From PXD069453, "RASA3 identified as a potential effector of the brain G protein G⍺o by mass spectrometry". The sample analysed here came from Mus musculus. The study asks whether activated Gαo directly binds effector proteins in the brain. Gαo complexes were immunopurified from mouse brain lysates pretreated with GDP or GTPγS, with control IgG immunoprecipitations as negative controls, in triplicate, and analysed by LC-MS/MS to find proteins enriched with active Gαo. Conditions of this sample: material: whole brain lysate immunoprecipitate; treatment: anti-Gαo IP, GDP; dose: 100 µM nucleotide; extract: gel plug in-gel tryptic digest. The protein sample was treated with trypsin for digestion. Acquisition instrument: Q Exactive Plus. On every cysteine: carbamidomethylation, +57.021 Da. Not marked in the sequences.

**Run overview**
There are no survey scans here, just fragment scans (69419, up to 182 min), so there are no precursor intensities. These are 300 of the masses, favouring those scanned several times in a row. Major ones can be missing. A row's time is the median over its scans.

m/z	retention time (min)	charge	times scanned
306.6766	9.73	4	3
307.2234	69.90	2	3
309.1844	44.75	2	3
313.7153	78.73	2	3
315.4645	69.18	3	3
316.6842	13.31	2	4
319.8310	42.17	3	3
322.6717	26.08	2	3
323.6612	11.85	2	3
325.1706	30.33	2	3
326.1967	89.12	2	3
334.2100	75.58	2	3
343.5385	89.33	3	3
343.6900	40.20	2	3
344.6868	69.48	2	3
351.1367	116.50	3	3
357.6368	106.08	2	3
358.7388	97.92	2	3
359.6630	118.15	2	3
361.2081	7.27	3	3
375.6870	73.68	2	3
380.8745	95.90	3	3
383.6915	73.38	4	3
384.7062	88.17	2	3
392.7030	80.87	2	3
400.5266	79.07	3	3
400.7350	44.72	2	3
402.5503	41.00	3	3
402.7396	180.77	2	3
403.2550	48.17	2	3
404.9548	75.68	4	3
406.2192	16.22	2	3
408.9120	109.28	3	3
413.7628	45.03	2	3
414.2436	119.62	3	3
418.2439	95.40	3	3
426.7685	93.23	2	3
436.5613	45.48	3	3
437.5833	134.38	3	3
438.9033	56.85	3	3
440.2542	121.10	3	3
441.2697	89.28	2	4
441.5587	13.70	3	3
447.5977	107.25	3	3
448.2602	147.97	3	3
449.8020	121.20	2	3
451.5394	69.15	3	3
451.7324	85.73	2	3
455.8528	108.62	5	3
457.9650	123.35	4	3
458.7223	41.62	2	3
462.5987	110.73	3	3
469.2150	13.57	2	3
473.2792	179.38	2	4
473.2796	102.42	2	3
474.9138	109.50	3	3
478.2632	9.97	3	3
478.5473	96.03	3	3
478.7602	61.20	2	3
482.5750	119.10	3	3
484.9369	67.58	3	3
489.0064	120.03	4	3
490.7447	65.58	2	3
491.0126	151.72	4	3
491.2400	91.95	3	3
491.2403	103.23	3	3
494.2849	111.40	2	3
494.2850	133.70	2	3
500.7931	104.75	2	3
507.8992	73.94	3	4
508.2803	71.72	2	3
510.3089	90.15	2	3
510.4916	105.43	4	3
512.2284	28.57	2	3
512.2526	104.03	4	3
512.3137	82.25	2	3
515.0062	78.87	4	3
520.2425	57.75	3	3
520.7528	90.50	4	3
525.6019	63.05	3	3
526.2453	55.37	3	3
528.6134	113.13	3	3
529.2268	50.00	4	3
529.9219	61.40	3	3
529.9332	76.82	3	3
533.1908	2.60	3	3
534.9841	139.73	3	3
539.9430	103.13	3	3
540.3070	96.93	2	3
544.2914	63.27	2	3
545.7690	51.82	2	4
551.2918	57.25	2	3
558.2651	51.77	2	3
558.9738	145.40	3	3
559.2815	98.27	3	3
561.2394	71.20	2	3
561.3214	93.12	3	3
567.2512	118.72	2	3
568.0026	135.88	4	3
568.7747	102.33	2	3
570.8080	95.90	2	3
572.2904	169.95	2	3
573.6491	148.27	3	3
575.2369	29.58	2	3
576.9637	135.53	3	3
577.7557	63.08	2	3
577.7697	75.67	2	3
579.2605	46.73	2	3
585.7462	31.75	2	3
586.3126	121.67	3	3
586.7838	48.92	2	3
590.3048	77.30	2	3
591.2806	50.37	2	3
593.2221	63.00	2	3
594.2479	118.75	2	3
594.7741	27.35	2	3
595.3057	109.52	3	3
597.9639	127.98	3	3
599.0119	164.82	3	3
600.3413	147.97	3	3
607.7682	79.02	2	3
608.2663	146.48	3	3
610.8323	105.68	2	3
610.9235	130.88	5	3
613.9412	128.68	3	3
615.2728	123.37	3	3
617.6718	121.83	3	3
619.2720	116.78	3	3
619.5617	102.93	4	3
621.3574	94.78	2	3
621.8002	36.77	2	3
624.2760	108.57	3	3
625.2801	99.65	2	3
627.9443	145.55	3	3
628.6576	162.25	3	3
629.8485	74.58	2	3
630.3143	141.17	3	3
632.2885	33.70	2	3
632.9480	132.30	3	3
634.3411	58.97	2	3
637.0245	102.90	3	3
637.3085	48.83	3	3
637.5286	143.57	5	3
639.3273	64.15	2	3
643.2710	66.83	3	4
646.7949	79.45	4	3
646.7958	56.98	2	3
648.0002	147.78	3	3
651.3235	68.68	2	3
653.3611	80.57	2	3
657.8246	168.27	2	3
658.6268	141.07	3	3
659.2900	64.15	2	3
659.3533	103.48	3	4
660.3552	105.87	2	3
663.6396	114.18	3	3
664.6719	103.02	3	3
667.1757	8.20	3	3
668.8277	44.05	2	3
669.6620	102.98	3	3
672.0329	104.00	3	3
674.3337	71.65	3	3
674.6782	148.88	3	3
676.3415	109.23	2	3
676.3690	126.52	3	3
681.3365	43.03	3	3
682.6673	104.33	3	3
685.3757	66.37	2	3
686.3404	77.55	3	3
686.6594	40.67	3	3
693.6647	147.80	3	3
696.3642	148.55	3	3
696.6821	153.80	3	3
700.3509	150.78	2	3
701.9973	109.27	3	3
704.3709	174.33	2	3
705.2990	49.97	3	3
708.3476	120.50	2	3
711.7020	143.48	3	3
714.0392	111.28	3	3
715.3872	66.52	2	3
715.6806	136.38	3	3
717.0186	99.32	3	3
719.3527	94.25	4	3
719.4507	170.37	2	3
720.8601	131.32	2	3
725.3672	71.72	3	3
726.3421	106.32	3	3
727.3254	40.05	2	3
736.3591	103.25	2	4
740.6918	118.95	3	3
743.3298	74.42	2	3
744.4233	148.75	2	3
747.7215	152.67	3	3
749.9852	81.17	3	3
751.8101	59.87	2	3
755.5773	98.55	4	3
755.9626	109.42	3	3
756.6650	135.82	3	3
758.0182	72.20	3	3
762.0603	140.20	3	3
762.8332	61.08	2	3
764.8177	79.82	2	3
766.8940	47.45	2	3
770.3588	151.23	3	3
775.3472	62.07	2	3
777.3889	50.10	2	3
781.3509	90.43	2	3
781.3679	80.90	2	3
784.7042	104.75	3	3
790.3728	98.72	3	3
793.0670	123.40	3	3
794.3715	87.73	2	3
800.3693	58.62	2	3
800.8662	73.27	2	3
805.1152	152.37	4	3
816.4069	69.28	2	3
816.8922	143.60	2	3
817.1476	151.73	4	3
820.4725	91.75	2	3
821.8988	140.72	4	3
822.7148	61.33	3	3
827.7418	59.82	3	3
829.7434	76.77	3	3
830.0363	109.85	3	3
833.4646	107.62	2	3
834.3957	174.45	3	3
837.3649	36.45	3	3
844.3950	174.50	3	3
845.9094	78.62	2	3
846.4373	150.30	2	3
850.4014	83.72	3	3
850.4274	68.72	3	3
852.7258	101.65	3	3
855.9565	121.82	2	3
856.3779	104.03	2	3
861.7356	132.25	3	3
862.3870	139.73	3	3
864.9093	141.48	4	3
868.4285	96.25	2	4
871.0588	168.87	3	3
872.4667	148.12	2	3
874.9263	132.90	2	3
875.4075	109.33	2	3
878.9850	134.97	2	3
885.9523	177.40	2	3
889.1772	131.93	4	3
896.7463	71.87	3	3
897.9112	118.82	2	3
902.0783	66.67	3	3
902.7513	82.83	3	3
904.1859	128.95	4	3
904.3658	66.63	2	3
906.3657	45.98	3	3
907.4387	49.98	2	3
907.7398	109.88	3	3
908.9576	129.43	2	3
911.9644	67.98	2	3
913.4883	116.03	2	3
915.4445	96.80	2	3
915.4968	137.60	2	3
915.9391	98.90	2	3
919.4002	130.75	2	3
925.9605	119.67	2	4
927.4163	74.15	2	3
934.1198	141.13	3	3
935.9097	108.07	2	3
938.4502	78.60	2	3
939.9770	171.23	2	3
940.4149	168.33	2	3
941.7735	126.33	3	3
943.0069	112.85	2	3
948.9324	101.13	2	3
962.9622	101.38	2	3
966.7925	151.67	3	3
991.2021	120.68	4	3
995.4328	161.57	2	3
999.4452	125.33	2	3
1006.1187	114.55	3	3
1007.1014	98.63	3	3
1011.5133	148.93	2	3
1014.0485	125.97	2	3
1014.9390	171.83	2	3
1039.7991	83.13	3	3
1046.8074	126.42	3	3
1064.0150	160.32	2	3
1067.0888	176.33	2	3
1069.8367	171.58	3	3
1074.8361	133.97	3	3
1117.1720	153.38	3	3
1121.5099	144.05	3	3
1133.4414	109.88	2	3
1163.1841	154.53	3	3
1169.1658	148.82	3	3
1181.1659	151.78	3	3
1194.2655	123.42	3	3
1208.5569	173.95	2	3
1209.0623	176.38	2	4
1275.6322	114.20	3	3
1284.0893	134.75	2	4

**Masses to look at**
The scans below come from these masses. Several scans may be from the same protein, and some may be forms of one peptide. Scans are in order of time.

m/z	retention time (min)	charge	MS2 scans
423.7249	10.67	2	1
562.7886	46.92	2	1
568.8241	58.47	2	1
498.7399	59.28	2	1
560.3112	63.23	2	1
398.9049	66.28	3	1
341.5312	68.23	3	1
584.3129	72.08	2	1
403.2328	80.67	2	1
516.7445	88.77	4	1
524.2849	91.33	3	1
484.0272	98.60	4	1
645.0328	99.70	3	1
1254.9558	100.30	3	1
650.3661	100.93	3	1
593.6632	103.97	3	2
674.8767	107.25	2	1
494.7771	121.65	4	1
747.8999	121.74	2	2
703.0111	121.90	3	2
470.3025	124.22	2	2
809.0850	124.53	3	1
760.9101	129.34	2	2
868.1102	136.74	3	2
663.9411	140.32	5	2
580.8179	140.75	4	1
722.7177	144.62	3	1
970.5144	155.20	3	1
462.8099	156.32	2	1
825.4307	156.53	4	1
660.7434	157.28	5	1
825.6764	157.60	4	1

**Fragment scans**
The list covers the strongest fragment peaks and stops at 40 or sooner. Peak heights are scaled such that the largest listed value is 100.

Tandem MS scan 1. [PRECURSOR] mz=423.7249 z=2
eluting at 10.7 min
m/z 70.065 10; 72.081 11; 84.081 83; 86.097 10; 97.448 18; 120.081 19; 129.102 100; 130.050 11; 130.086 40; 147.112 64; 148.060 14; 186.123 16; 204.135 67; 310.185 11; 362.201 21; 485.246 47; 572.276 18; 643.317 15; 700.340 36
Call: RAAADSAGK
Conf.: 98%
Fragment annotation:
- y1+, 147.112
- y2+, 204.135
- y4+, 362.201
- b5+, 485.246
- b6+, 572.276
- b7+, 643.317
- b8+, 700.340
- y1-H2O+, 129.102
- y1-NH3+, 130.086
- y2-H2O+, 186.123
- Imm-K-NH3, 84.081

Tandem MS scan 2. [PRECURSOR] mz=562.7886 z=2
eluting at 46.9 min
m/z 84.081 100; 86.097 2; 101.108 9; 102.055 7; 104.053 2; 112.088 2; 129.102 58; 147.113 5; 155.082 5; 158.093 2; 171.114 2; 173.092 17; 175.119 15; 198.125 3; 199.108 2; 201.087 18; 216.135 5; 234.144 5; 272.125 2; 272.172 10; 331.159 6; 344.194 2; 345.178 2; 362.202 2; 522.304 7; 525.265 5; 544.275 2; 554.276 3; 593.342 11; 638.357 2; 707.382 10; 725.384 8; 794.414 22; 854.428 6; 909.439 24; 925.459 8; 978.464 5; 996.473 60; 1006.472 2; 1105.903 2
Call: KSDSNASFLR
Conf.: 99%
Fragment annotation:
- y1+, 175.119
- y4+, 522.304
- y5+, 593.342
- y6+, 707.382
- y7+, 794.414
- y8+, 909.439
- y9+, 996.473
- b2+, 216.135
- b3+, 331.159
- y1-NH3+, 158.093
- y9-H2O+, 978.464
- b2-H2O+, 198.125
- b2-NH3+, 199.108
- a1+, 101.108
- precursor-NH3++, 554.276
- Imm-K-NH3, 84.081
- Imm-L/I, 86.097
- Imm-R-NH3, 112.088

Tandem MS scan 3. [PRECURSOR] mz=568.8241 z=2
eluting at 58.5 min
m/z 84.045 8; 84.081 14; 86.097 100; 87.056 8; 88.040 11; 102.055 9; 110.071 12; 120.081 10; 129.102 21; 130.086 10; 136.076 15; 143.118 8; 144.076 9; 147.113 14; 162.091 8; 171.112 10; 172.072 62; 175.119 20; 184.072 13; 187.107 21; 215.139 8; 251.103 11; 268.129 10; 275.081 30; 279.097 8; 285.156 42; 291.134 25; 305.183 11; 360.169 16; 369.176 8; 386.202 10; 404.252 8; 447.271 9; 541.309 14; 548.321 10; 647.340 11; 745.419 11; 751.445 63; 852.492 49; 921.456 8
Call: NGITPLHVASK
Conf.: 99%
Fragment annotation:
- y1+, 147.113
- y3+, 305.183
- y4+, 404.252
- y5+, 541.309
- y7+, 751.445
- y8+, 852.492
- b2+, 172.072
- b3+, 285.156
- b4+, 386.202
- y1-H2O+, 129.102
- y1-NH3+, 130.086
- b3-NH3+, 268.129
- b4-NH3+, 369.176
- a1+, 87.056
- a2+, 144.076
- int. GI-CO, 143.118
- int. GI, 171.112
- int. IT, 215.139
- int. PLHV, 447.271
- Imm-K-NH3, 84.081
- Imm-L/I, 86.097
- Imm-H, 110.071

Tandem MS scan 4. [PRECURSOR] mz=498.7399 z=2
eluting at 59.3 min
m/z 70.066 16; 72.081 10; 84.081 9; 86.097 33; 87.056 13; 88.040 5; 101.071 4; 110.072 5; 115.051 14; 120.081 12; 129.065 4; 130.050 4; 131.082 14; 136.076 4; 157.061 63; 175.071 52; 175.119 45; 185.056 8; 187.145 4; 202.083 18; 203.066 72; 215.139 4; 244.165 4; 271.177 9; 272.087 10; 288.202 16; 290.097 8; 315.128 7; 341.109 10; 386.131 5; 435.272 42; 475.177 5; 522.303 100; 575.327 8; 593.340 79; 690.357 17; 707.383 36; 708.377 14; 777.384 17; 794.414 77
Against scan 2, this peptide measures about 128.10 Da lighter. Recurring here: scan 2's y1+, y4+, y5+, y6+ and y7+. Moved by the same mass: that scan's b3+ to 203.066 (b2+ here).
Call: SDSNASFLR
Conf.: 99%
Fragment annotation:
- y1+, 175.119
- y2+, 288.202
- y3+, 435.272
- y4+, 522.303
- y5+, 593.340
- y6+, 707.383
- y7+, 794.414
- b2+, 203.066
- b3+, 290.097
- b5+, 475.177
- y2-NH3+, 271.177
- y5-H2O+, 575.327
- y6-NH3+, 690.357
- y7-NH3+, 777.384
- b2-H2O+, 185.056
- b3-H2O+, 272.087
- b4-H2O+, 386.131
- a2+, 175.071
- int. SN, 202.083
- Imm-L/I, 86.097
- Imm-N, 87.056
- Imm-D, 88.040
- Imm-F, 120.081

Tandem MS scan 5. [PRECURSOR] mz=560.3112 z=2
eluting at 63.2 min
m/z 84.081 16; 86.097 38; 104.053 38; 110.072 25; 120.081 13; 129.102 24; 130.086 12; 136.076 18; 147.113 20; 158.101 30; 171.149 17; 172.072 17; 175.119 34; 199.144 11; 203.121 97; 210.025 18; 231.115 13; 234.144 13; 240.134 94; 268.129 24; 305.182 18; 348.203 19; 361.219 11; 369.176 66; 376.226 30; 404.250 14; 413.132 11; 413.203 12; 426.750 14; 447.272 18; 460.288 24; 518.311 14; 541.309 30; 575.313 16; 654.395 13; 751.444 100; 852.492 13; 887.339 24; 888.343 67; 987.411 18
Call: N(-nh3)GITPLHVASK
Conf.: 40%
Fragment annotation:
- y1+, 147.113
- y2+, 234.144
- y3+, 305.182
- y4+, 404.250
- y5+, 541.309
- y6+, 654.395
- y7+, 751.444
- y7++, 376.226
- y8+, 852.492
- y8++, 426.750
- b3+, 268.129
- b4+, 369.176
- y1-H2O+, 129.102
- y1-NH3+, 130.086
- a3+, 240.134
- int. PLH, 348.203
- int. PLHV, 447.272
- int. PLHVA, 518.311
- Imm-K-NH3, 84.081
- Imm-L/I, 86.097
- Imm-H, 110.072

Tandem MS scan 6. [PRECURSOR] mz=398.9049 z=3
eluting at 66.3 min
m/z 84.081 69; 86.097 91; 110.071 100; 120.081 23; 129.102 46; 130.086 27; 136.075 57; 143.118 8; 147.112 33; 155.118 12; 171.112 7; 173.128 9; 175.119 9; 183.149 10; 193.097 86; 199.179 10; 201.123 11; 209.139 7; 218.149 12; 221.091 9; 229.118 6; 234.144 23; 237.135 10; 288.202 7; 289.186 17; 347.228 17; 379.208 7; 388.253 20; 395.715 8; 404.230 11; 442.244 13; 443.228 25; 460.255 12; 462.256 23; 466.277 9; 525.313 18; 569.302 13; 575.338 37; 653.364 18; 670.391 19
Call: (+26)-KGFTPLHVAAK
Conf.: 85%
Fragment annotation:
- y1+, 147.112
- y2+, 218.149
- y3+, 289.186
- y4+, 388.253
- y5+, 525.313
- b1+, 155.118
- b4+, 460.255
- b6+, 670.391
- b7++, 404.230
- y1-H2O+, 129.102
- y1-NH3+, 130.086
- y2-NH3+, 201.123
- b4-H2O+, 442.244
- b4-NH3+, 443.228
- b6-NH3+, 653.364
- b7-NH3++, 395.715
- int. VA-CO, 143.118
- int. VA, 171.112
- int. HV-CO, 209.139
- int. HV, 237.135
- int. HVAA, 379.208
- Imm-K-NH3, 84.081
- Imm-L/I, 86.097
- Imm-H, 110.071
- Imm-F, 120.081

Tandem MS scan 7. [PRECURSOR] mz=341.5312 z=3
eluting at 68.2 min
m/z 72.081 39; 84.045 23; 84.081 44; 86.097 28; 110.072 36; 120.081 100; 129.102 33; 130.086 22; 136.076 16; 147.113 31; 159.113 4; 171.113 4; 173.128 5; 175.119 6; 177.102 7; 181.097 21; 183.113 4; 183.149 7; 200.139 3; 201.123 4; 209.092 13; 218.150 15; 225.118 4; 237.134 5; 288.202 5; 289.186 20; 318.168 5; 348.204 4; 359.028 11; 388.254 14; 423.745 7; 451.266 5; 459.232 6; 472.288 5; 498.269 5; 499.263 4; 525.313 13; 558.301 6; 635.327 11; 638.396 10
Against scan 6, this peptide measures about 172.12 Da lighter. Recurring here: that scan's y1+, y2+, y3+, y4+ and y5+. Shifted by that mass, divided by the ion's charge: scan 6's b6+ to 498.269 (b5+ here), b7++ to 318.168 (b6++ here).
Call: GFT(-h2o)PLHVAAK
Conf.: 85%
Fragment annotation:
- y1+, 147.113
- y2+, 218.150
- y3+, 289.186
- y4+, 388.254
- y5+, 525.313
- y6+, 638.396
- b5+, 498.269
- b6+, 635.327
- b6++, 318.168
- y1-H2O+, 129.102
- y1-NH3+, 130.086
- y2-H2O+, 200.139
- y2-NH3+, 201.123
- a2+, 177.102
- int. VA, 171.113
- int. T(-h2o)P, 181.097
- int. HV, 237.134
- int. PLH, 348.204
- Imm-V, 72.081
- Imm-K-NH3, 84.081
- Imm-L/I, 86.097
- Imm-H, 110.072
- Imm-F, 120.081

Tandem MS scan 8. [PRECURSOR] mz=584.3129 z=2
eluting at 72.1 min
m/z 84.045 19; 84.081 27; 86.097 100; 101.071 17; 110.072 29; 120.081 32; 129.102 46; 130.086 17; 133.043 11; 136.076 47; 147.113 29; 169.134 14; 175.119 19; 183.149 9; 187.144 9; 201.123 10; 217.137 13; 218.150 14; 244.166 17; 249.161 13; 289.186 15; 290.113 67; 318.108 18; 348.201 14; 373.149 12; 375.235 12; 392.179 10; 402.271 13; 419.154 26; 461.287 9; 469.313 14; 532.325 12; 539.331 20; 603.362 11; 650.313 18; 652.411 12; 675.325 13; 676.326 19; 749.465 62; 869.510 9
Call: N(-nh3)GYTPLHIAAK
Conf.: 70%
Fragment annotation:
- y1+, 147.113
- y2+, 218.150
- y3+, 289.186
- y4+, 402.271
- y5+, 539.331
- y6+, 652.411
- y7+, 749.465
- y7++, 375.235
- b3+, 318.108
- b4+, 419.154
- y1-H2O+, 129.102
- y1-NH3+, 130.086
- y2-NH3+, 201.123
- a3+, 290.113
- int. PLH, 348.201
- int. PLHI, 461.287
- int. PLHIA, 532.325
- int. PLHIAA, 603.362
- Imm-K-NH3, 84.081
- Imm-L/I, 86.097
- Imm-H, 110.072
- Imm-Y, 136.076

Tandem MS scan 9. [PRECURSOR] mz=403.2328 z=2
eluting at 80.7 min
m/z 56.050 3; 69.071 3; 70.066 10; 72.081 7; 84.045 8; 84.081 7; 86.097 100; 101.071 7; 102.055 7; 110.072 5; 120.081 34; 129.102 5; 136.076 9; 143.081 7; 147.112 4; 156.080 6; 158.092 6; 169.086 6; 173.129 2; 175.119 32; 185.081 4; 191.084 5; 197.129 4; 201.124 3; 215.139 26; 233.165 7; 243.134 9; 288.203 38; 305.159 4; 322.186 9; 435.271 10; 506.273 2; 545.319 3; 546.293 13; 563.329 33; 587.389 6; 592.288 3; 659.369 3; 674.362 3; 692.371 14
Call: LFQGVNK
Conf.: 30%
Fragment annotation:
- y1+, 147.112
- y6+, 692.371
- b5+, 545.319
- y1-H2O+, 129.102
- a2+, 233.165
- Imm-V, 72.081
- Imm-Q-NH3, 84.045
- Imm-K-NH3, 84.081
- Imm-L/I, 86.097
- Imm-Q, 101.071
- Imm-F, 120.081

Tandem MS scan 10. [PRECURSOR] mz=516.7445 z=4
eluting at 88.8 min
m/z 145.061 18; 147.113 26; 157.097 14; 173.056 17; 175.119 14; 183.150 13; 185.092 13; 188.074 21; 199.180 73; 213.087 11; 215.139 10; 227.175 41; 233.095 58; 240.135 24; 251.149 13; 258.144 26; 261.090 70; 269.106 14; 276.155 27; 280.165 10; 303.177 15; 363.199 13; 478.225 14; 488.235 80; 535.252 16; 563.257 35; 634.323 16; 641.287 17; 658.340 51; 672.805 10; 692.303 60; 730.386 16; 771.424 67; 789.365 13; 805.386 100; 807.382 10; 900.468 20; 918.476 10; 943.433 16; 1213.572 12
Call: N(deam)GLSPLHMAAQGDHVECVK
Conf.: 85%
Fragment annotation:
- y1+, 147.113
- y4+, 535.252
- y5+, 634.323
- y8+, 943.433
- y11+, 1213.572
- y12++, 672.805
- b2+, 173.056
- y10-NH3++, 563.257
- y14-NH3++, 789.365
- b10-H2O++, 488.235
- a2+, 145.061
- a3+, 258.144

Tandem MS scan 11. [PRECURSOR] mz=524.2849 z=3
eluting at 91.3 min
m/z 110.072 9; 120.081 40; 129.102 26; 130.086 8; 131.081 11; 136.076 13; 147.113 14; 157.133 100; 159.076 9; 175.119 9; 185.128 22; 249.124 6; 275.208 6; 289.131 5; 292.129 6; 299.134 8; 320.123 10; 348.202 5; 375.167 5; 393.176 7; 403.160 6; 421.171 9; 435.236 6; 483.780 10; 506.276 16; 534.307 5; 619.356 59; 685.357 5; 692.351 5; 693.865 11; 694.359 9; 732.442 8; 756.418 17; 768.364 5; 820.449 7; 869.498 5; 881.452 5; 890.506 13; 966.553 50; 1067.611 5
Call: ALN(deam)GFTPLHIACKK
Conf.: 95%
Fragment annotation:
- y1+, 147.113
- y2+, 275.208
- y3+, 435.236
- y4+, 506.276
- y5+, 619.356
- y6+, 756.418
- y7+, 869.498
- y8+, 966.553
- y8++, 483.780
- y9+, 1067.611
- y9++, 534.307
- y12++, 693.865
- b2+, 185.128
- y1-H2O+, 129.102
- y1-NH3+, 130.086
- y12-NH3++, 685.357
- a2+, 157.133
- int. FT, 249.124
- int. CK, 289.131
- int. N(deam)GF, 320.123
- int. PLH, 348.202
- int. N(deam)GFT, 421.171
- int. PLHIAC, 692.351
- Imm-H, 110.072
- Imm-F, 120.081

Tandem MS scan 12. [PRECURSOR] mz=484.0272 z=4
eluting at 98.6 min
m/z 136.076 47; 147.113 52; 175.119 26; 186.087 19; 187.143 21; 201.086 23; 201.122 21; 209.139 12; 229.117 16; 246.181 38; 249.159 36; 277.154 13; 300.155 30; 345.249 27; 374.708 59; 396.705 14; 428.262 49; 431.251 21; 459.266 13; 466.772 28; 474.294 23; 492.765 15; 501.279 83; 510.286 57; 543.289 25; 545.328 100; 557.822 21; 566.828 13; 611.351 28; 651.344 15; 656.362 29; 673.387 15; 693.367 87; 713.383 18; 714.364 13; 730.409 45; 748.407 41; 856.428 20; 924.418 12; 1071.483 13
Call: (+26)-KGNTALHIASLAGQAEVVK
Conf.: 75%
Fragment annotation:
- y1+, 147.113
- y2+, 246.181
- y3+, 345.249
- y4+, 474.294
- y5+, 545.328
- y6+, 673.387
- y7+, 730.409
- y10++, 501.279
- b6+, 611.351
- b7+, 748.407
- b7++, 374.708
- b8++, 431.251
- b9++, 466.772
- b10++, 510.286
- b11++, 566.828
- y6-NH3+, 656.362
- y7-NH3+, 713.383
- b11-H2O++, 557.822
- int. GQ, 186.087
- int. AE, 201.086
- int. SL, 201.122
- int. EV, 229.117
- int. AEV, 300.155

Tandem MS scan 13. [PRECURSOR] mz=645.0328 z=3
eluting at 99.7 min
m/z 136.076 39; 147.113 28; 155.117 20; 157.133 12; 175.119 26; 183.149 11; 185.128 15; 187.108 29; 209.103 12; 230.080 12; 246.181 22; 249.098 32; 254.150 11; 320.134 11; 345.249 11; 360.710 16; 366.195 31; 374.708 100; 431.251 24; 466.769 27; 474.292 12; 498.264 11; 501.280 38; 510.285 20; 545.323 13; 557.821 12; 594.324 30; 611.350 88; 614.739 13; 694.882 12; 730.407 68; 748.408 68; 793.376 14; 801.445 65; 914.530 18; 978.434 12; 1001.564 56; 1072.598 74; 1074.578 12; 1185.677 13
Call: (+26)-KGNTALHIASLAGQAEVVK
Conf.: 90%
Fragment annotation:
- y1+, 147.113
- y2+, 246.181
- y3+, 345.249
- y4+, 474.292
- y5+, 545.323
- y7+, 730.407
- y8+, 801.445
- y9+, 914.530
- y10+, 1001.564
- y10++, 501.280
- y11+, 1072.598
- y12+, 1185.677
- b1+, 155.117
- b5+, 498.264
- b6+, 611.350
- b7+, 748.408
- b7++, 374.708
- b8++, 431.251
- b9++, 466.769
- b10++, 510.285
- b14++, 694.882
- b6-NH3+, 594.324
- b7-NH3++, 366.195
- b11-H2O++, 557.821
- int. AL-CO, 157.133
- int. AL, 185.128

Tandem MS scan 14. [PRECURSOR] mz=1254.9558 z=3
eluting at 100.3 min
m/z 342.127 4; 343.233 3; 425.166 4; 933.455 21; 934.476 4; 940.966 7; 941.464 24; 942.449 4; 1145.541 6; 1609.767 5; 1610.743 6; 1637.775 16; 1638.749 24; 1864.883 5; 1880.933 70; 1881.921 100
Call: no peptide assigned

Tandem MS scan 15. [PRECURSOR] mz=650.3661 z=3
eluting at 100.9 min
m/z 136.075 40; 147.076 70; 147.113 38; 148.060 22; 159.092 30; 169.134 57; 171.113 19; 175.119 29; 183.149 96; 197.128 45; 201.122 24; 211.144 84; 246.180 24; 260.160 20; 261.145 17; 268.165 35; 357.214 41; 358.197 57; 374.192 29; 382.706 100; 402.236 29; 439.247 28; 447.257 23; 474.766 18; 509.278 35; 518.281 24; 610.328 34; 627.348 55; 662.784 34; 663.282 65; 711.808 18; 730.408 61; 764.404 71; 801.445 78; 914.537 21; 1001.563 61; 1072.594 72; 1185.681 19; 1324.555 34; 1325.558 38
Compared with scan 13, the neutral mass is about 16.00 Da heavier. Shared peaks include that scan's y1+, y2+, y7+, y8+, y9+, y10+, y11+ and y12+. Shifted by that mass, divided by the ion's charge: scan 13's b1+ to 171.113, b6+ to 627.348, b7+ to 764.404, b7++ to 382.706, b8++ to 439.247.
Call: (ac)-KGNTALHIASLAGQAEVVK
Conf.: 90%
Fragment annotation:
- y1+, 147.113
- y2+, 246.180
- y7+, 730.408
- y8+, 801.445
- y9+, 914.537
- y10+, 1001.563
- y11+, 1072.594
- y12+, 1185.681
- b1+, 171.113
- b6+, 627.348
- b7+, 764.404
- b7++, 382.706
- b8++, 439.247
- b9++, 474.766
- b10++, 518.281
- b7-NH3++, 374.192
- b10-H2O++, 509.278
- int. SL, 201.122

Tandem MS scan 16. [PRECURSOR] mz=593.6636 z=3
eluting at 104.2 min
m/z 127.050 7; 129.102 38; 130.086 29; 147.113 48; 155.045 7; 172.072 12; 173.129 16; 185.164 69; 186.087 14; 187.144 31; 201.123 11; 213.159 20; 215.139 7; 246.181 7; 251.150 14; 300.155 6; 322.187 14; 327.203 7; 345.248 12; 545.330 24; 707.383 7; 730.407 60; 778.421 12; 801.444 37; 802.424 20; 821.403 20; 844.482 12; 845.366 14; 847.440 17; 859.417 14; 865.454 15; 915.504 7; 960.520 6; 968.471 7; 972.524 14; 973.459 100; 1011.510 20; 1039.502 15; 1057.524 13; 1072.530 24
Against scan 13, the neutral mass is about 154.11 Da lighter. The peaks in common include that scan's y1+, y2+, y3+, y5+, y7+ and y8+.
Call: GNTALHIASLAGQAEVVK
Conf.: 99%
Fragment annotation:
- y1+, 147.113
- y2+, 246.181
- y3+, 345.248
- y3++, 173.129
- y5+, 545.330
- y7+, 730.407
- y8+, 801.444
- b2+, 172.072
- b7+, 707.383
- b8+, 778.421
- b9+, 865.454
- y1-H2O+, 129.102
- y1-NH3+, 130.086
- b2-NH3+, 155.045
- b9-H2O+, 847.440
- b10-H2O+, 960.520
- int. AEV, 300.155
- int. ALH, 322.187

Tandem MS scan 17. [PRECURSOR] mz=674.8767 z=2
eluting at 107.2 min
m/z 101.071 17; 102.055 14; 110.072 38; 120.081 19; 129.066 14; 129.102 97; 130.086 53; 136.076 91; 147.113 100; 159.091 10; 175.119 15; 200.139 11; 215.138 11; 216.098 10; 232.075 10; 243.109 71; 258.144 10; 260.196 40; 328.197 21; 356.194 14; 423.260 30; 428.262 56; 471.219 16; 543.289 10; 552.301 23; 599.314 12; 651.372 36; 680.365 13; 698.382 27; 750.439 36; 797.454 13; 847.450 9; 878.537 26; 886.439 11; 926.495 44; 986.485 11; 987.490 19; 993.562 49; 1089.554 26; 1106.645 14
Call: AGNLDKVVEYLK
Conf.: 99%
Fragment annotation:
- y1+, 147.113
- y2+, 260.196
- y3+, 423.260
- y4+, 552.301
- y5+, 651.372
- y6+, 750.439
- y7+, 878.537
- y8+, 993.562
- y9+, 1106.645
- b2+, 129.066
- b3+, 243.109
- b4+, 356.194
- b5+, 471.219
- b6+, 599.314
- b7+, 698.382
- b8+, 797.454
- b9+, 926.495
- b10+, 1089.554
- y1-H2O+, 129.102
- y1-NH3+, 130.086
- a2+, 101.071
- a4+, 328.197
- Imm-E, 102.055
- Imm-Y, 136.076

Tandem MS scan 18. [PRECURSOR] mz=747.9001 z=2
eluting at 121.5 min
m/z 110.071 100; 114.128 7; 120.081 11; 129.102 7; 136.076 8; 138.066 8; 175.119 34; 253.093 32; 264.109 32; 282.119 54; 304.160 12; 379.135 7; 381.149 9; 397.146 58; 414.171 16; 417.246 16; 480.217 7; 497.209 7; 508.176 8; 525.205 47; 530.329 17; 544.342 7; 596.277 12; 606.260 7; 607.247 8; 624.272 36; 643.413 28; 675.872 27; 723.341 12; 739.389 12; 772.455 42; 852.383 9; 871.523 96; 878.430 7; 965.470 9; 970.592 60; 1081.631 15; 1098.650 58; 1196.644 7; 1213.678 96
Call: SGHDQVVELLLER
Conf.: 99%
Fragment annotation:
- y1+, 175.119
- y2+, 304.160
- y3+, 417.246
- y4+, 530.329
- y5+, 643.413
- y6+, 772.455
- y7+, 871.523
- y8+, 970.592
- y9+, 1098.650
- y10+, 1213.678
- y11++, 675.872
- b3+, 282.119
- b4+, 397.146
- b5+, 525.205
- b6+, 624.272
- b7+, 723.341
- b8+, 852.383
- b9+, 965.470
- y9-NH3+, 1081.631
- y10-NH3+, 1196.644
- b3-H2O+, 264.109
- b4-H2O+, 379.135
- b5-NH3+, 508.176
- b6-H2O+, 606.260
- b6-NH3+, 607.247
- a5+, 497.209
- a6+, 596.277
- precursor-NH3++, 739.389
- int. HD, 253.093
- int. HDQ, 381.149
- int. HDQV, 480.217
- Imm-H, 110.071

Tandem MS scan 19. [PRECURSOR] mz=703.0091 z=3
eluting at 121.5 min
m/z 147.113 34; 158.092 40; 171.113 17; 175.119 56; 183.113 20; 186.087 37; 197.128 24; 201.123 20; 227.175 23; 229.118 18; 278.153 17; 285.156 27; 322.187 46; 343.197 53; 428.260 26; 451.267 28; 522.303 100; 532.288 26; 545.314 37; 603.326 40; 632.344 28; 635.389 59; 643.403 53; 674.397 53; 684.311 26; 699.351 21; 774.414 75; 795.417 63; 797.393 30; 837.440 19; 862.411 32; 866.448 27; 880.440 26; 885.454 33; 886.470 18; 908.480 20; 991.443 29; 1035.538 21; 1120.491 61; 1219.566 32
Call: SSMHLQLTCFQAASPAVMK
Conf.: 90%
Fragment annotation:
- y1+, 147.113
- y2+, 278.153
- y5+, 545.314
- y6+, 632.344
- y8+, 774.414
- b6+, 684.311
- b7+, 797.393
- y9-NH3+, 885.454
- b8-H2O+, 880.440
- int. QLT, 343.197
Apparently also in the isolation window: NAVEEYVYDFR [z=2] - y1+ 175.119, b2+ 186.087, b3+ 285.156, y2+ 322.187, y5+ 699.351, y6+ 862.411, y8+ 1120.491, y9+ 1219.566

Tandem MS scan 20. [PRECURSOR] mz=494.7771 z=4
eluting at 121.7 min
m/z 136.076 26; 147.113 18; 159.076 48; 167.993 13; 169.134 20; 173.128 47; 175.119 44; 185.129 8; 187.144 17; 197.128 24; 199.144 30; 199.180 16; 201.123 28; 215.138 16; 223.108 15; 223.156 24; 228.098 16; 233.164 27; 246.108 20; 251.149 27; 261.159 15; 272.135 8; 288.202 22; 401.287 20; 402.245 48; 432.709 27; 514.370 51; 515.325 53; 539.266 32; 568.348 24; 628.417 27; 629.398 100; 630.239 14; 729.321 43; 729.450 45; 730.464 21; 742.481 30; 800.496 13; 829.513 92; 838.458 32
Call: HIAAHYGNVNVATLLLNR
Conf.: 99%
Fragment annotation:
- y1+, 175.119
- y3+, 402.245
- y4+, 515.325
- y5+, 628.417
- y6+, 729.450
- y7+, 800.496
- b2+, 251.149
- b8++, 432.709
- b10++, 539.266
- y2-NH3+, 272.135
- a2+, 223.156
- Imm-Y, 136.076

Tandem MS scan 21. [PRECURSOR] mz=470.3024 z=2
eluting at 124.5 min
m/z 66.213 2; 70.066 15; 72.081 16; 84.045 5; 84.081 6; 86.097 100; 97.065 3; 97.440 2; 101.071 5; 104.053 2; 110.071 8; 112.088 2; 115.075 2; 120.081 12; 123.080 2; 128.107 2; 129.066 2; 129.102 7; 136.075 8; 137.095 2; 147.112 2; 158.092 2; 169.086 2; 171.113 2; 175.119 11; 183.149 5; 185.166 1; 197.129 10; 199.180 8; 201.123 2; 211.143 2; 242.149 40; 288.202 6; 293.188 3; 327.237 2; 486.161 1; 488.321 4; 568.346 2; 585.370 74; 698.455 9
Call: GALLPLSLR
Conf.: 99%
Fragment annotation:
- y1+, 175.119
- y2+, 288.202
- y4+, 488.321
- y5+, 585.370
- y5++, 293.188
- y6+, 698.455
- b2+, 129.066
- b3+, 242.149
- y1-NH3+, 158.092
- y5-NH3+, 568.346
- a2+, 101.071
- int. LP-CO, 183.149
- int. LS, 201.123
- int. LP, 211.143
- Imm-P, 70.066
- Imm-L/I, 86.097
- Imm-R-NH3, 112.088

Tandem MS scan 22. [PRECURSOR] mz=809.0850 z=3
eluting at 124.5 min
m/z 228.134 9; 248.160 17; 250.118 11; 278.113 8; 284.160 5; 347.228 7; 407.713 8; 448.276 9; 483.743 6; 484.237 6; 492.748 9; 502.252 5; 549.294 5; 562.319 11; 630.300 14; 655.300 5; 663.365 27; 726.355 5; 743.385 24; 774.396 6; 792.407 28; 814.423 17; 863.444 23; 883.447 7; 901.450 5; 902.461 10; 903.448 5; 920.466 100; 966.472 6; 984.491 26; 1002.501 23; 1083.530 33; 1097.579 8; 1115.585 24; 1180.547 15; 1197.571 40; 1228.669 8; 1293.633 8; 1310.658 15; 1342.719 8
Call: KNQMQIASTLLNYGAETNTVTK
Conf.: 99%
Fragment annotation:
- y2+, 248.160
- y3+, 347.228
- y4+, 448.276
- y5+, 562.319
- y6+, 663.365
- y7+, 792.407
- y8+, 863.444
- y9+, 920.466
- y10+, 1083.530
- y11+, 1197.571
- y12+, 1310.658
- b5+, 630.300
- b6+, 743.385
- b7+, 814.423
- b7++, 407.713
- b8+, 901.450
- b9+, 1002.501
- b10+, 1115.585
- b11+, 1228.669
- b12+, 1342.719
- y7-H2O+, 774.396
- y9-H2O+, 902.461
- y11-NH3+, 1180.547
- y12-NH3+, 1293.633
- b4-H2O+, 484.237
- b6-NH3+, 726.355
- b8-H2O+, 883.447
- b9-H2O+, 984.491
- b9-H2O++, 492.748
- b10-H2O+, 1097.579
- b10-H2O++, 549.294
- int. LN, 228.134
- int. NY-CO, 250.118
- int. NY, 278.113

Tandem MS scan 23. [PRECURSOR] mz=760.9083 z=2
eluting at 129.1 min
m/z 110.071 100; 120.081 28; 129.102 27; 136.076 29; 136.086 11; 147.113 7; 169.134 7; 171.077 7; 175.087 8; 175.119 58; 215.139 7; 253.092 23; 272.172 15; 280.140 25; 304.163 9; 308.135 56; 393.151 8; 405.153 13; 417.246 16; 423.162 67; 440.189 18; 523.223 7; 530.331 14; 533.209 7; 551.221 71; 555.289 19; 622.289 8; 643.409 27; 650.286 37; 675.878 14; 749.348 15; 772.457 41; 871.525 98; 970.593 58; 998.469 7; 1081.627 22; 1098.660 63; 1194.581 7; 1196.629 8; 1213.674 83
Compared with scan 18, the neutral mass is about 26.02 Da heavier. The peaks in common include that scan's y4+, y5+, y6+, y7+, y8+, y9+, y10+ and y11++. Shifted by that mass: that scan's b3+ to 308.135, b4+ to 423.162, b5+ to 551.221, b6+ to 650.286.
Call: (+26)-SGHDQVVELLLER
Conf.: 90%
Fragment annotation:
- y1+, 175.119
- y2+, 304.163
- y3+, 417.246
- y4+, 530.331
- y5+, 643.409
- y6+, 772.457
- y7+, 871.525
- y8+, 970.593
- y9+, 1098.660
- y10+, 1213.674
- y11++, 675.878
- b2+, 171.077
- b3+, 308.135
- b4+, 423.162
- b5+, 551.221
- b6+, 650.286
- y9-NH3+, 1081.627
- b4-H2O+, 405.153
- b5-H2O+, 533.209
- a3+, 280.140
- a5+, 523.223
- int. HD, 253.092
- Imm-H, 110.071

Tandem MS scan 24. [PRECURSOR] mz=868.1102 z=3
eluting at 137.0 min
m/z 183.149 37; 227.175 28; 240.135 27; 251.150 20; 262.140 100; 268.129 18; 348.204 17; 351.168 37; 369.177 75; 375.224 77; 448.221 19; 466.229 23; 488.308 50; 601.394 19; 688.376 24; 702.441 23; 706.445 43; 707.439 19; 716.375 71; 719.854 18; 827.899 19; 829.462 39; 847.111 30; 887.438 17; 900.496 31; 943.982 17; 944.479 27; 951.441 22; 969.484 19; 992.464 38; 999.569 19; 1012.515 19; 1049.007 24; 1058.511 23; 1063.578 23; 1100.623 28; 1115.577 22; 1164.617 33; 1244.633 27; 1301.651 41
Call: (pyro)-QGVTPLHLASQEGHTDM(ox)VTLLLDK
Conf.: 99%
Fragment annotation:
- y2+, 262.140
- y3+, 375.224
- y4+, 488.308
- y5+, 601.394
- y6+, 702.441
- y9+, 1063.578
- y10+, 1164.617
- y16++, 887.438
- y17++, 943.982
- y18++, 1012.515
- b3+, 268.129
- b4+, 369.177
- b5+, 466.229
- b7+, 716.375
- b8+, 829.462
- b9+, 900.496
- b11+, 1115.577
- b12+, 1244.633
- b13+, 1301.651
- b14++, 719.854
- b16++, 827.899
- y9-CH4SO+, 999.569
- y10-CH4SO+, 1100.623
- b4-H2O+, 351.168
- b5-H2O+, 448.221
- b19-H2O++, 992.464
- b20-H2O++, 1049.007
- a3+, 240.135
- a7+, 688.376
- int. LL, 227.175
- int. LH, 251.150
- int. PLH, 348.204
- y17++ isotope, 944.479

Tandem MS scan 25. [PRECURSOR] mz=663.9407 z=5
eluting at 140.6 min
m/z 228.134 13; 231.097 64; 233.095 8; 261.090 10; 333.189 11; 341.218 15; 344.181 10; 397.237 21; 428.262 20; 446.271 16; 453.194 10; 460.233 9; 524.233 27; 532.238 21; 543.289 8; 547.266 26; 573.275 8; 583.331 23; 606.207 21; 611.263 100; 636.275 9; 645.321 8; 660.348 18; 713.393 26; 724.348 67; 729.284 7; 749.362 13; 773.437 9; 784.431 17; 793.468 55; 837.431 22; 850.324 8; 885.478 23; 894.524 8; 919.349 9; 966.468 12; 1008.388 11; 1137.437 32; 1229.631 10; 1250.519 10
Call: TEIVQLLLQHM(ox)AHPDAATTN(deam)GYTPLHISAR
Conf.: 70%
Alternative assignments: TEIVQLLLQHMAHP(ox)DAATTN(deam)GYTPLHISAR - 10%
The peaks do not settle the modification site.
Fragment annotation for the first candidate:
- y3+, 333.189
- y4+, 446.271
- y5+, 583.331
- y7+, 793.468
- y7++, 397.237
- y11+, 1229.631
- b2+, 231.097
- b3+, 344.181
- b14+++, 543.289
- y4-H2O+, 428.262
- int. IVQ, 341.218
- int. M(ox)AHP, 453.194

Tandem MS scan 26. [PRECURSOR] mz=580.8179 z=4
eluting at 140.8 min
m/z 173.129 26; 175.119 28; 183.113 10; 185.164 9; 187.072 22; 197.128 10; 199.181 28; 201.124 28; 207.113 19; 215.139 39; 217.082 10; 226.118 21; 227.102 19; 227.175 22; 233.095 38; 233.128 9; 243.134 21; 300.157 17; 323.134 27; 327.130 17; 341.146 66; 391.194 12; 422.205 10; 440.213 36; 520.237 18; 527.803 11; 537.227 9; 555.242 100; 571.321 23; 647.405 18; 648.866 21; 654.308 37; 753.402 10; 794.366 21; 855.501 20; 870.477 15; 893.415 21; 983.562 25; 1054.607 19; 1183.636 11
Call: (+26)-EGQVDVASVLLEAGAAHSLATKK
Conf.: 40%
Fragment annotation:
- y6+, 647.405
- y8+, 855.501
- y10+, 983.562
- y11+, 1054.607
- y11++, 527.803
- y12+, 1183.636
- y13++, 648.866
- b3+, 341.146
- b4+, 440.213
- b5+, 555.242
- b6+, 654.308
- b3-H2O+, 323.134
- b4-H2O+, 422.205
- b5-H2O+, 537.227
- b8-H2O+, 794.366
- int. SL-CO, 173.129
- int. SL-H2O, 183.113
- int. LL-CO, 199.181
- int. SL, 201.124
- int. LE-CO, 215.139
- int. LL, 227.175
- int. LE, 243.134

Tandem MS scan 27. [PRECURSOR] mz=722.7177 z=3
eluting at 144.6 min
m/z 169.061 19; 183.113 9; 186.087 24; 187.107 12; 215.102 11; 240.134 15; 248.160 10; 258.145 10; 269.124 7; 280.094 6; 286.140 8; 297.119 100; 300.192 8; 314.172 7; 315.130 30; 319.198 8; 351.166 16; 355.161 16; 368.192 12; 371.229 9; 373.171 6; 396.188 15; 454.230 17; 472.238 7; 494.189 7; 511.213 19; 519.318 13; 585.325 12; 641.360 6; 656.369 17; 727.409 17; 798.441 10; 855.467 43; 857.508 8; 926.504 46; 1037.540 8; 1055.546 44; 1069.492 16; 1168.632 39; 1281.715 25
Call: EGQVDVASVLLEAGAAHSLATK
Conf.: 99%
Fragment annotation:
- y2+, 248.160
- y3+, 319.198
- y5+, 519.318
- y6+, 656.369
- y7+, 727.409
- y8+, 798.441
- y9+, 855.467
- y10+, 926.504
- y11+, 1055.546
- y12+, 1168.632
- y13+, 1281.715
- y13++, 641.360
- b3+, 315.130
- y11-H2O+, 1037.540
- b2-H2O+, 169.061
- b3-H2O+, 297.119
- b4-H2O+, 396.188
- b5-H2O+, 511.213
- int. GQ, 186.087
- int. SV, 187.107
- int. VD, 215.102
- int. VAS-H2O, 240.134
- int. VAS, 258.145
- int. DVA, 286.140
- int. SVL, 300.192
- int. VDV, 314.172
- int. ASVL, 371.229
- int. DVAS, 373.171

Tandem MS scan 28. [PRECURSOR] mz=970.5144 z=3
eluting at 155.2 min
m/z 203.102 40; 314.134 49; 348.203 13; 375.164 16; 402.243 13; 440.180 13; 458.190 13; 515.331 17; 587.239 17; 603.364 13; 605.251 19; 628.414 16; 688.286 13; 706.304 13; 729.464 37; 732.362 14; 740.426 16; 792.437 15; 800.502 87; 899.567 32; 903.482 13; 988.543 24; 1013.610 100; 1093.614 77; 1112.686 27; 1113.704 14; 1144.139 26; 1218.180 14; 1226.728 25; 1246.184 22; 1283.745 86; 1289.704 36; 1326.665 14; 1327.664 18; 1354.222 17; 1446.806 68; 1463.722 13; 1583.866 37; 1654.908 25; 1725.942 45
Against scan 20, the neutral mass is about 933.44 Da heavier. Shared peaks include that scan's y3+, y4+, y5+, y6+ and y7+.
Call: TTESGFTPLHIAAHYGNVNVATLLLNR
Conf.: 99%
Fragment annotation:
- y3+, 402.243
- y4+, 515.331
- y5+, 628.414
- y6+, 729.464
- y7+, 800.502
- y8+, 899.567
- y9+, 1013.610
- y10+, 1112.686
- y11+, 1226.728
- y12+, 1283.745
- y13+, 1446.806
- y14+, 1583.866
- y14++, 792.437
- y15+, 1654.908
- y16+, 1725.942
- y18++, 988.543
- y20++, 1093.614
- y21++, 1144.139
- y23++, 1246.184
- y24++, 1289.704
- y25++, 1354.222
- b2+, 203.102
- b13+, 1326.665
- b14+, 1463.722
- b14++, 732.362
- b3-H2O+, 314.134
- b5-H2O+, 458.190
- b6-H2O+, 605.251
- b7-H2O+, 706.304
- int. PLH, 348.203
- int. PLHIAA, 603.364
- b13+ isotope, 1327.664

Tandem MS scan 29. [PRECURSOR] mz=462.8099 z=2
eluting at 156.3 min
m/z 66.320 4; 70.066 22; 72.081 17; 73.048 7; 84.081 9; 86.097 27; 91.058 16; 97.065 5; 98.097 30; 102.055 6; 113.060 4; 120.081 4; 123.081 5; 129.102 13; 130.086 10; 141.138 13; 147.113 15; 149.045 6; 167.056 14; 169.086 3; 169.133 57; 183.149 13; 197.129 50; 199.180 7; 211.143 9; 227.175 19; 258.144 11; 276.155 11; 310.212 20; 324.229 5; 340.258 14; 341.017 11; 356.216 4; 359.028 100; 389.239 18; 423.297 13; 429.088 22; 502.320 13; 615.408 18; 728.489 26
Call: (+26)-VALLLLEK
Conf.: 85%
Fragment annotation:
- y1+, 147.113
- y2+, 276.155
- y3+, 389.239
- y4+, 502.320
- y5+, 615.408
- y6+, 728.489
- b2+, 197.129
- b3+, 310.212
- b4+, 423.297
- y1-H2O+, 129.102
- y1-NH3+, 130.086
- y2-H2O+, 258.144
- a1+, 98.097
- a2+, 169.133
- int. LL-CO, 199.180
- int. LL, 227.175
- int. LLL, 340.258
- int. LLE, 356.216
- Imm-V, 72.081
- Imm-K-NH3, 84.081
- Imm-L/I, 86.097
- Imm-E, 102.055

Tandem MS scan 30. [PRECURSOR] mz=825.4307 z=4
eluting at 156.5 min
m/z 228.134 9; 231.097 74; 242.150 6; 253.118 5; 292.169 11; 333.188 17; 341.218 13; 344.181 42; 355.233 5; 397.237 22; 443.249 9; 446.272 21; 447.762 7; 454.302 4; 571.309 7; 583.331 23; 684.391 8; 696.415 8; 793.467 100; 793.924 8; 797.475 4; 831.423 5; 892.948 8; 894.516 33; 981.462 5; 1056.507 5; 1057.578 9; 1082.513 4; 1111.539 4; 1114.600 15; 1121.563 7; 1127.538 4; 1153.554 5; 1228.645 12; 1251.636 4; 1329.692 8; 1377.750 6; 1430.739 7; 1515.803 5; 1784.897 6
Call: TEIVQLLLQHMAHPDAATTNGYTPLHISAR
Conf.: 99%
Fragment annotation:
- y3+, 333.188
- y4+, 446.272
- y5+, 583.331
- y5++, 292.169
- y6+, 696.415
- y7+, 793.467
- y7++, 397.237
- y8+, 894.516
- y8++, 447.762
- y9+, 1057.578
- y10+, 1114.600
- y11+, 1228.645
- y12+, 1329.692
- y13+, 1430.739
- y17+, 1784.897
- y17++, 892.948
- b2+, 231.097
- b3+, 344.181
- b4+, 443.249
- b5+, 571.309
- b6+, 684.391
- b7+, 797.475
- b12+, 1377.750
- b21++, 1121.563
- int. VQ, 228.134
- int. QL, 242.150
- int. IVQ, 341.218
- int. QLL, 355.233
- int. IVQL, 454.302

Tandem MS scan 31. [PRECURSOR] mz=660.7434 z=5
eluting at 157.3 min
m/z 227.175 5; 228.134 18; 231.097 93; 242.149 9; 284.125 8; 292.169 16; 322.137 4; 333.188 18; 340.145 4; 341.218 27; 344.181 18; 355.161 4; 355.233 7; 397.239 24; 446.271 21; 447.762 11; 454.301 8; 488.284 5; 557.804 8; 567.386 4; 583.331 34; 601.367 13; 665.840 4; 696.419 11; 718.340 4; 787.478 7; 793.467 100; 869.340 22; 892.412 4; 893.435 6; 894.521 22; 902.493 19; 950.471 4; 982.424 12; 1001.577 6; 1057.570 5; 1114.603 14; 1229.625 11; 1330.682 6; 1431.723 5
Compared with scan 30, the neutral mass is about 0.99 Da heavier. The peaks in common include that scan's y5++, y6+, y7+, y7++, y8+, y8++, y9+ and y10+. Moved by the same mass, divided by the ion's charge: that scan's y11+ to 1229.625, y12+ to 1330.682, y13+ to 1431.723, y17++ to 893.435.
Call: TEIVQLLLQHMAHPDAATTN(deam)GYTPLHISAR
Conf.: 90%
Fragment annotation:
- y3+, 333.188
- y4+, 446.271
- y5+, 583.331
- y5++, 292.169
- y6+, 696.419
- y7+, 793.467
- y7++, 397.239
- y8+, 894.521
- y8++, 447.762
- y9+, 1057.570
- y10+, 1114.603
- y10++, 557.804
- y11+, 1229.625
- y12+, 1330.682
- y12++, 665.840
- y13+, 1431.723
- y17++, 893.435
- b2+, 231.097
- b3+, 344.181
- int. LL, 227.175
- int. VQ, 228.134
- int. QL, 242.149
- int. PDA, 284.125
- int. GYT, 322.137
- int. HMA, 340.145
- int. IVQ, 341.218
- int. PDAA, 355.161
- int. QLL, 355.233
- int. IVQL, 454.301

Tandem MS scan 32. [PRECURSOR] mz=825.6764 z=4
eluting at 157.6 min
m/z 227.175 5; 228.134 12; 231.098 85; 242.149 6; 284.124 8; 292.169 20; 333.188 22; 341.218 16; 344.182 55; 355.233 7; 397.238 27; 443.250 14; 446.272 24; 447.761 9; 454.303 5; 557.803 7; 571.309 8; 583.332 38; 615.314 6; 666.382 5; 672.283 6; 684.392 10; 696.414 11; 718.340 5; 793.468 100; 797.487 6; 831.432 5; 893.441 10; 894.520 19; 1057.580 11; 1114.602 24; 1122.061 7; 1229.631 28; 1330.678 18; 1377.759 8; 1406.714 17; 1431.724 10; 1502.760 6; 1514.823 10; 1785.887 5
Same neutral mass as scan 31, in a different charge state and at about the same time. Recurring here: that scan's y8++, y9+, y10+, y10++, y11+, y12+, y13+ and y17++.
Call: TEIVQLLLQHMAHPDAATTN(deam)GYTPLHISAR
Conf.: 99%
Fragment annotation:
- y3+, 333.188
- y4+, 446.272
- y5+, 583.332
- y5++, 292.169
- y6+, 696.414
- y7+, 793.468
- y7++, 397.238
- y8+, 894.520
- y8++, 447.761
- y9+, 1057.580
- y10+, 1114.602
- y10++, 557.803
- y11+, 1229.631
- y11++, 615.314
- y12+, 1330.678
- y13+, 1431.724
- y14+, 1502.760
- y17+, 1785.887
- y17++, 893.441
- b2+, 231.098
- b3+, 344.182
- b4+, 443.250
- b5+, 571.309
- b6+, 684.392
- b12+, 1377.759
- b13+, 1514.823
- b21++, 1122.061
- b6-H2O+, 666.382
- int. LL, 227.175
- int. VQ, 228.134
- int. QL, 242.149
- int. PDA, 284.124
- int. IVQ, 341.218
- int. QLL, 355.233
- int. IVQL, 454.303

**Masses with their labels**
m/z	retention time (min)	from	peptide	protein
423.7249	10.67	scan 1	RAAADSAGK	Ank2
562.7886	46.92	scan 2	KSDSNASFLR	Ank2
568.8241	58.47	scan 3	NGITPLHVASK	Ank2
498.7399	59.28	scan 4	SDSNASFLR	Ank2
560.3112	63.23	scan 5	N(-nh3)GITPLHVASK (only a guess)	Ank2, if the peptide is right
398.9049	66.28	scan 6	(+26)-KGFTPLHVAAK	Ank2 (or a close relative)
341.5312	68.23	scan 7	GFT(-h2o)PLHVAAK	Ank2 (or a close relative)
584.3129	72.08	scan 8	N(-nh3)GYTPLHIAAK (uncertain)	Ank2 (or a close relative), if the peptide is right
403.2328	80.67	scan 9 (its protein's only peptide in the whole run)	LFQGVNK (only a guess)	Gigyf2, if the peptide is right (rests on one peptide)
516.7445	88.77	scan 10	N(deam)GLSPLHMAAQGDHVECVK	Ank2
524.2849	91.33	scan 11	ALN(deam)GFTPLHIACKK	Ank2 (or a close relative)
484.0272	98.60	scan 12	(+26)-KGNTALHIASLAGQAEVVK (uncertain)	Ank2 (or a close relative), if the peptide is right
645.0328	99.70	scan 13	(+26)-KGNTALHIASLAGQAEVVK	Ank2 (or a close relative)
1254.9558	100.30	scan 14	unknown	-
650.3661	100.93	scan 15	(ac)-KGNTALHIASLAGQAEVVK	Ank2 (or a close relative)
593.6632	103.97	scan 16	GNTALHIASLAGQAEVVK	Ank2 (or a close relative)
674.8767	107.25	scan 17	AGNLDKVVEYLK	Ank2
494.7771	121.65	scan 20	HIAAHYGNVNVATLLLNR	Ank2
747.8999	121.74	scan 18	SGHDQVVELLLER	Ank2
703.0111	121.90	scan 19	SSMHLQLTCFQAASPAVMK	Exoc2
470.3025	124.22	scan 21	GALLPLSLR	Exoc2
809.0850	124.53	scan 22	KNQMQIASTLLNYGAETNTVTK	Ank2
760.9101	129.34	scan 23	(+26)-SGHDQVVELLLER	Ank2
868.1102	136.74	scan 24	(pyro)-QGVTPLHLASQEGHTDM(ox)VTLLLDK	Ank2
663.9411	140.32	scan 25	TEIVQLLLQHM(ox)AHPDAATTN(deam)GYTPLHISAR (uncertain)	Ank2, if the peptide is right
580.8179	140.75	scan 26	(+26)-EGQVDVASVLLEAGAAHSLATKK (only a guess)	Ank2, if the peptide is right
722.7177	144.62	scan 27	EGQVDVASVLLEAGAAHSLATK	Ank2
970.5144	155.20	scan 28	TTESGFTPLHIAAHYGNVNVATLLLNR	Ank2
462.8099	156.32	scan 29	(+26)-VALLLLEK	Ank2 (or a close relative)
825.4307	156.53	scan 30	TEIVQLLLQHMAHPDAATTNGYTPLHISAR	Ank2
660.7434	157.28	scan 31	TEIVQLLLQHMAHPDAATTN(deam)GYTPLHISAR	Ank2
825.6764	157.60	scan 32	TEIVQLLLQHMAHPDAATTN(deam)GYTPLHISAR	Ank2

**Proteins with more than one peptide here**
- Scans 1, 2, 3, 4, 6, 7, 10, 11, 13, 15, 16, 17, 18, 20, 22, 23, 24, 27, 28, 29, 30, 31 and 32: 19 peptides of Ankyrin-2 (Ank2, Q8C8R3). These scans cover residues 28-37, 41-52, 96-114, 229-255, 265-275, 309-321, 331-349, 395-408, 510-572, 586-594, 611-618 and 639-684 of its 3898 residues. 6 of the peptides could also come from a close relative. Scans 5, 8, 12, 25 and 26 may belong here too.
- Scans 19 and 21: 2 peptides of Exocyst complex component 2 (Exoc2, Q9D4H1). These scans cover residues 519-527 and 905-923 of its 924 residues.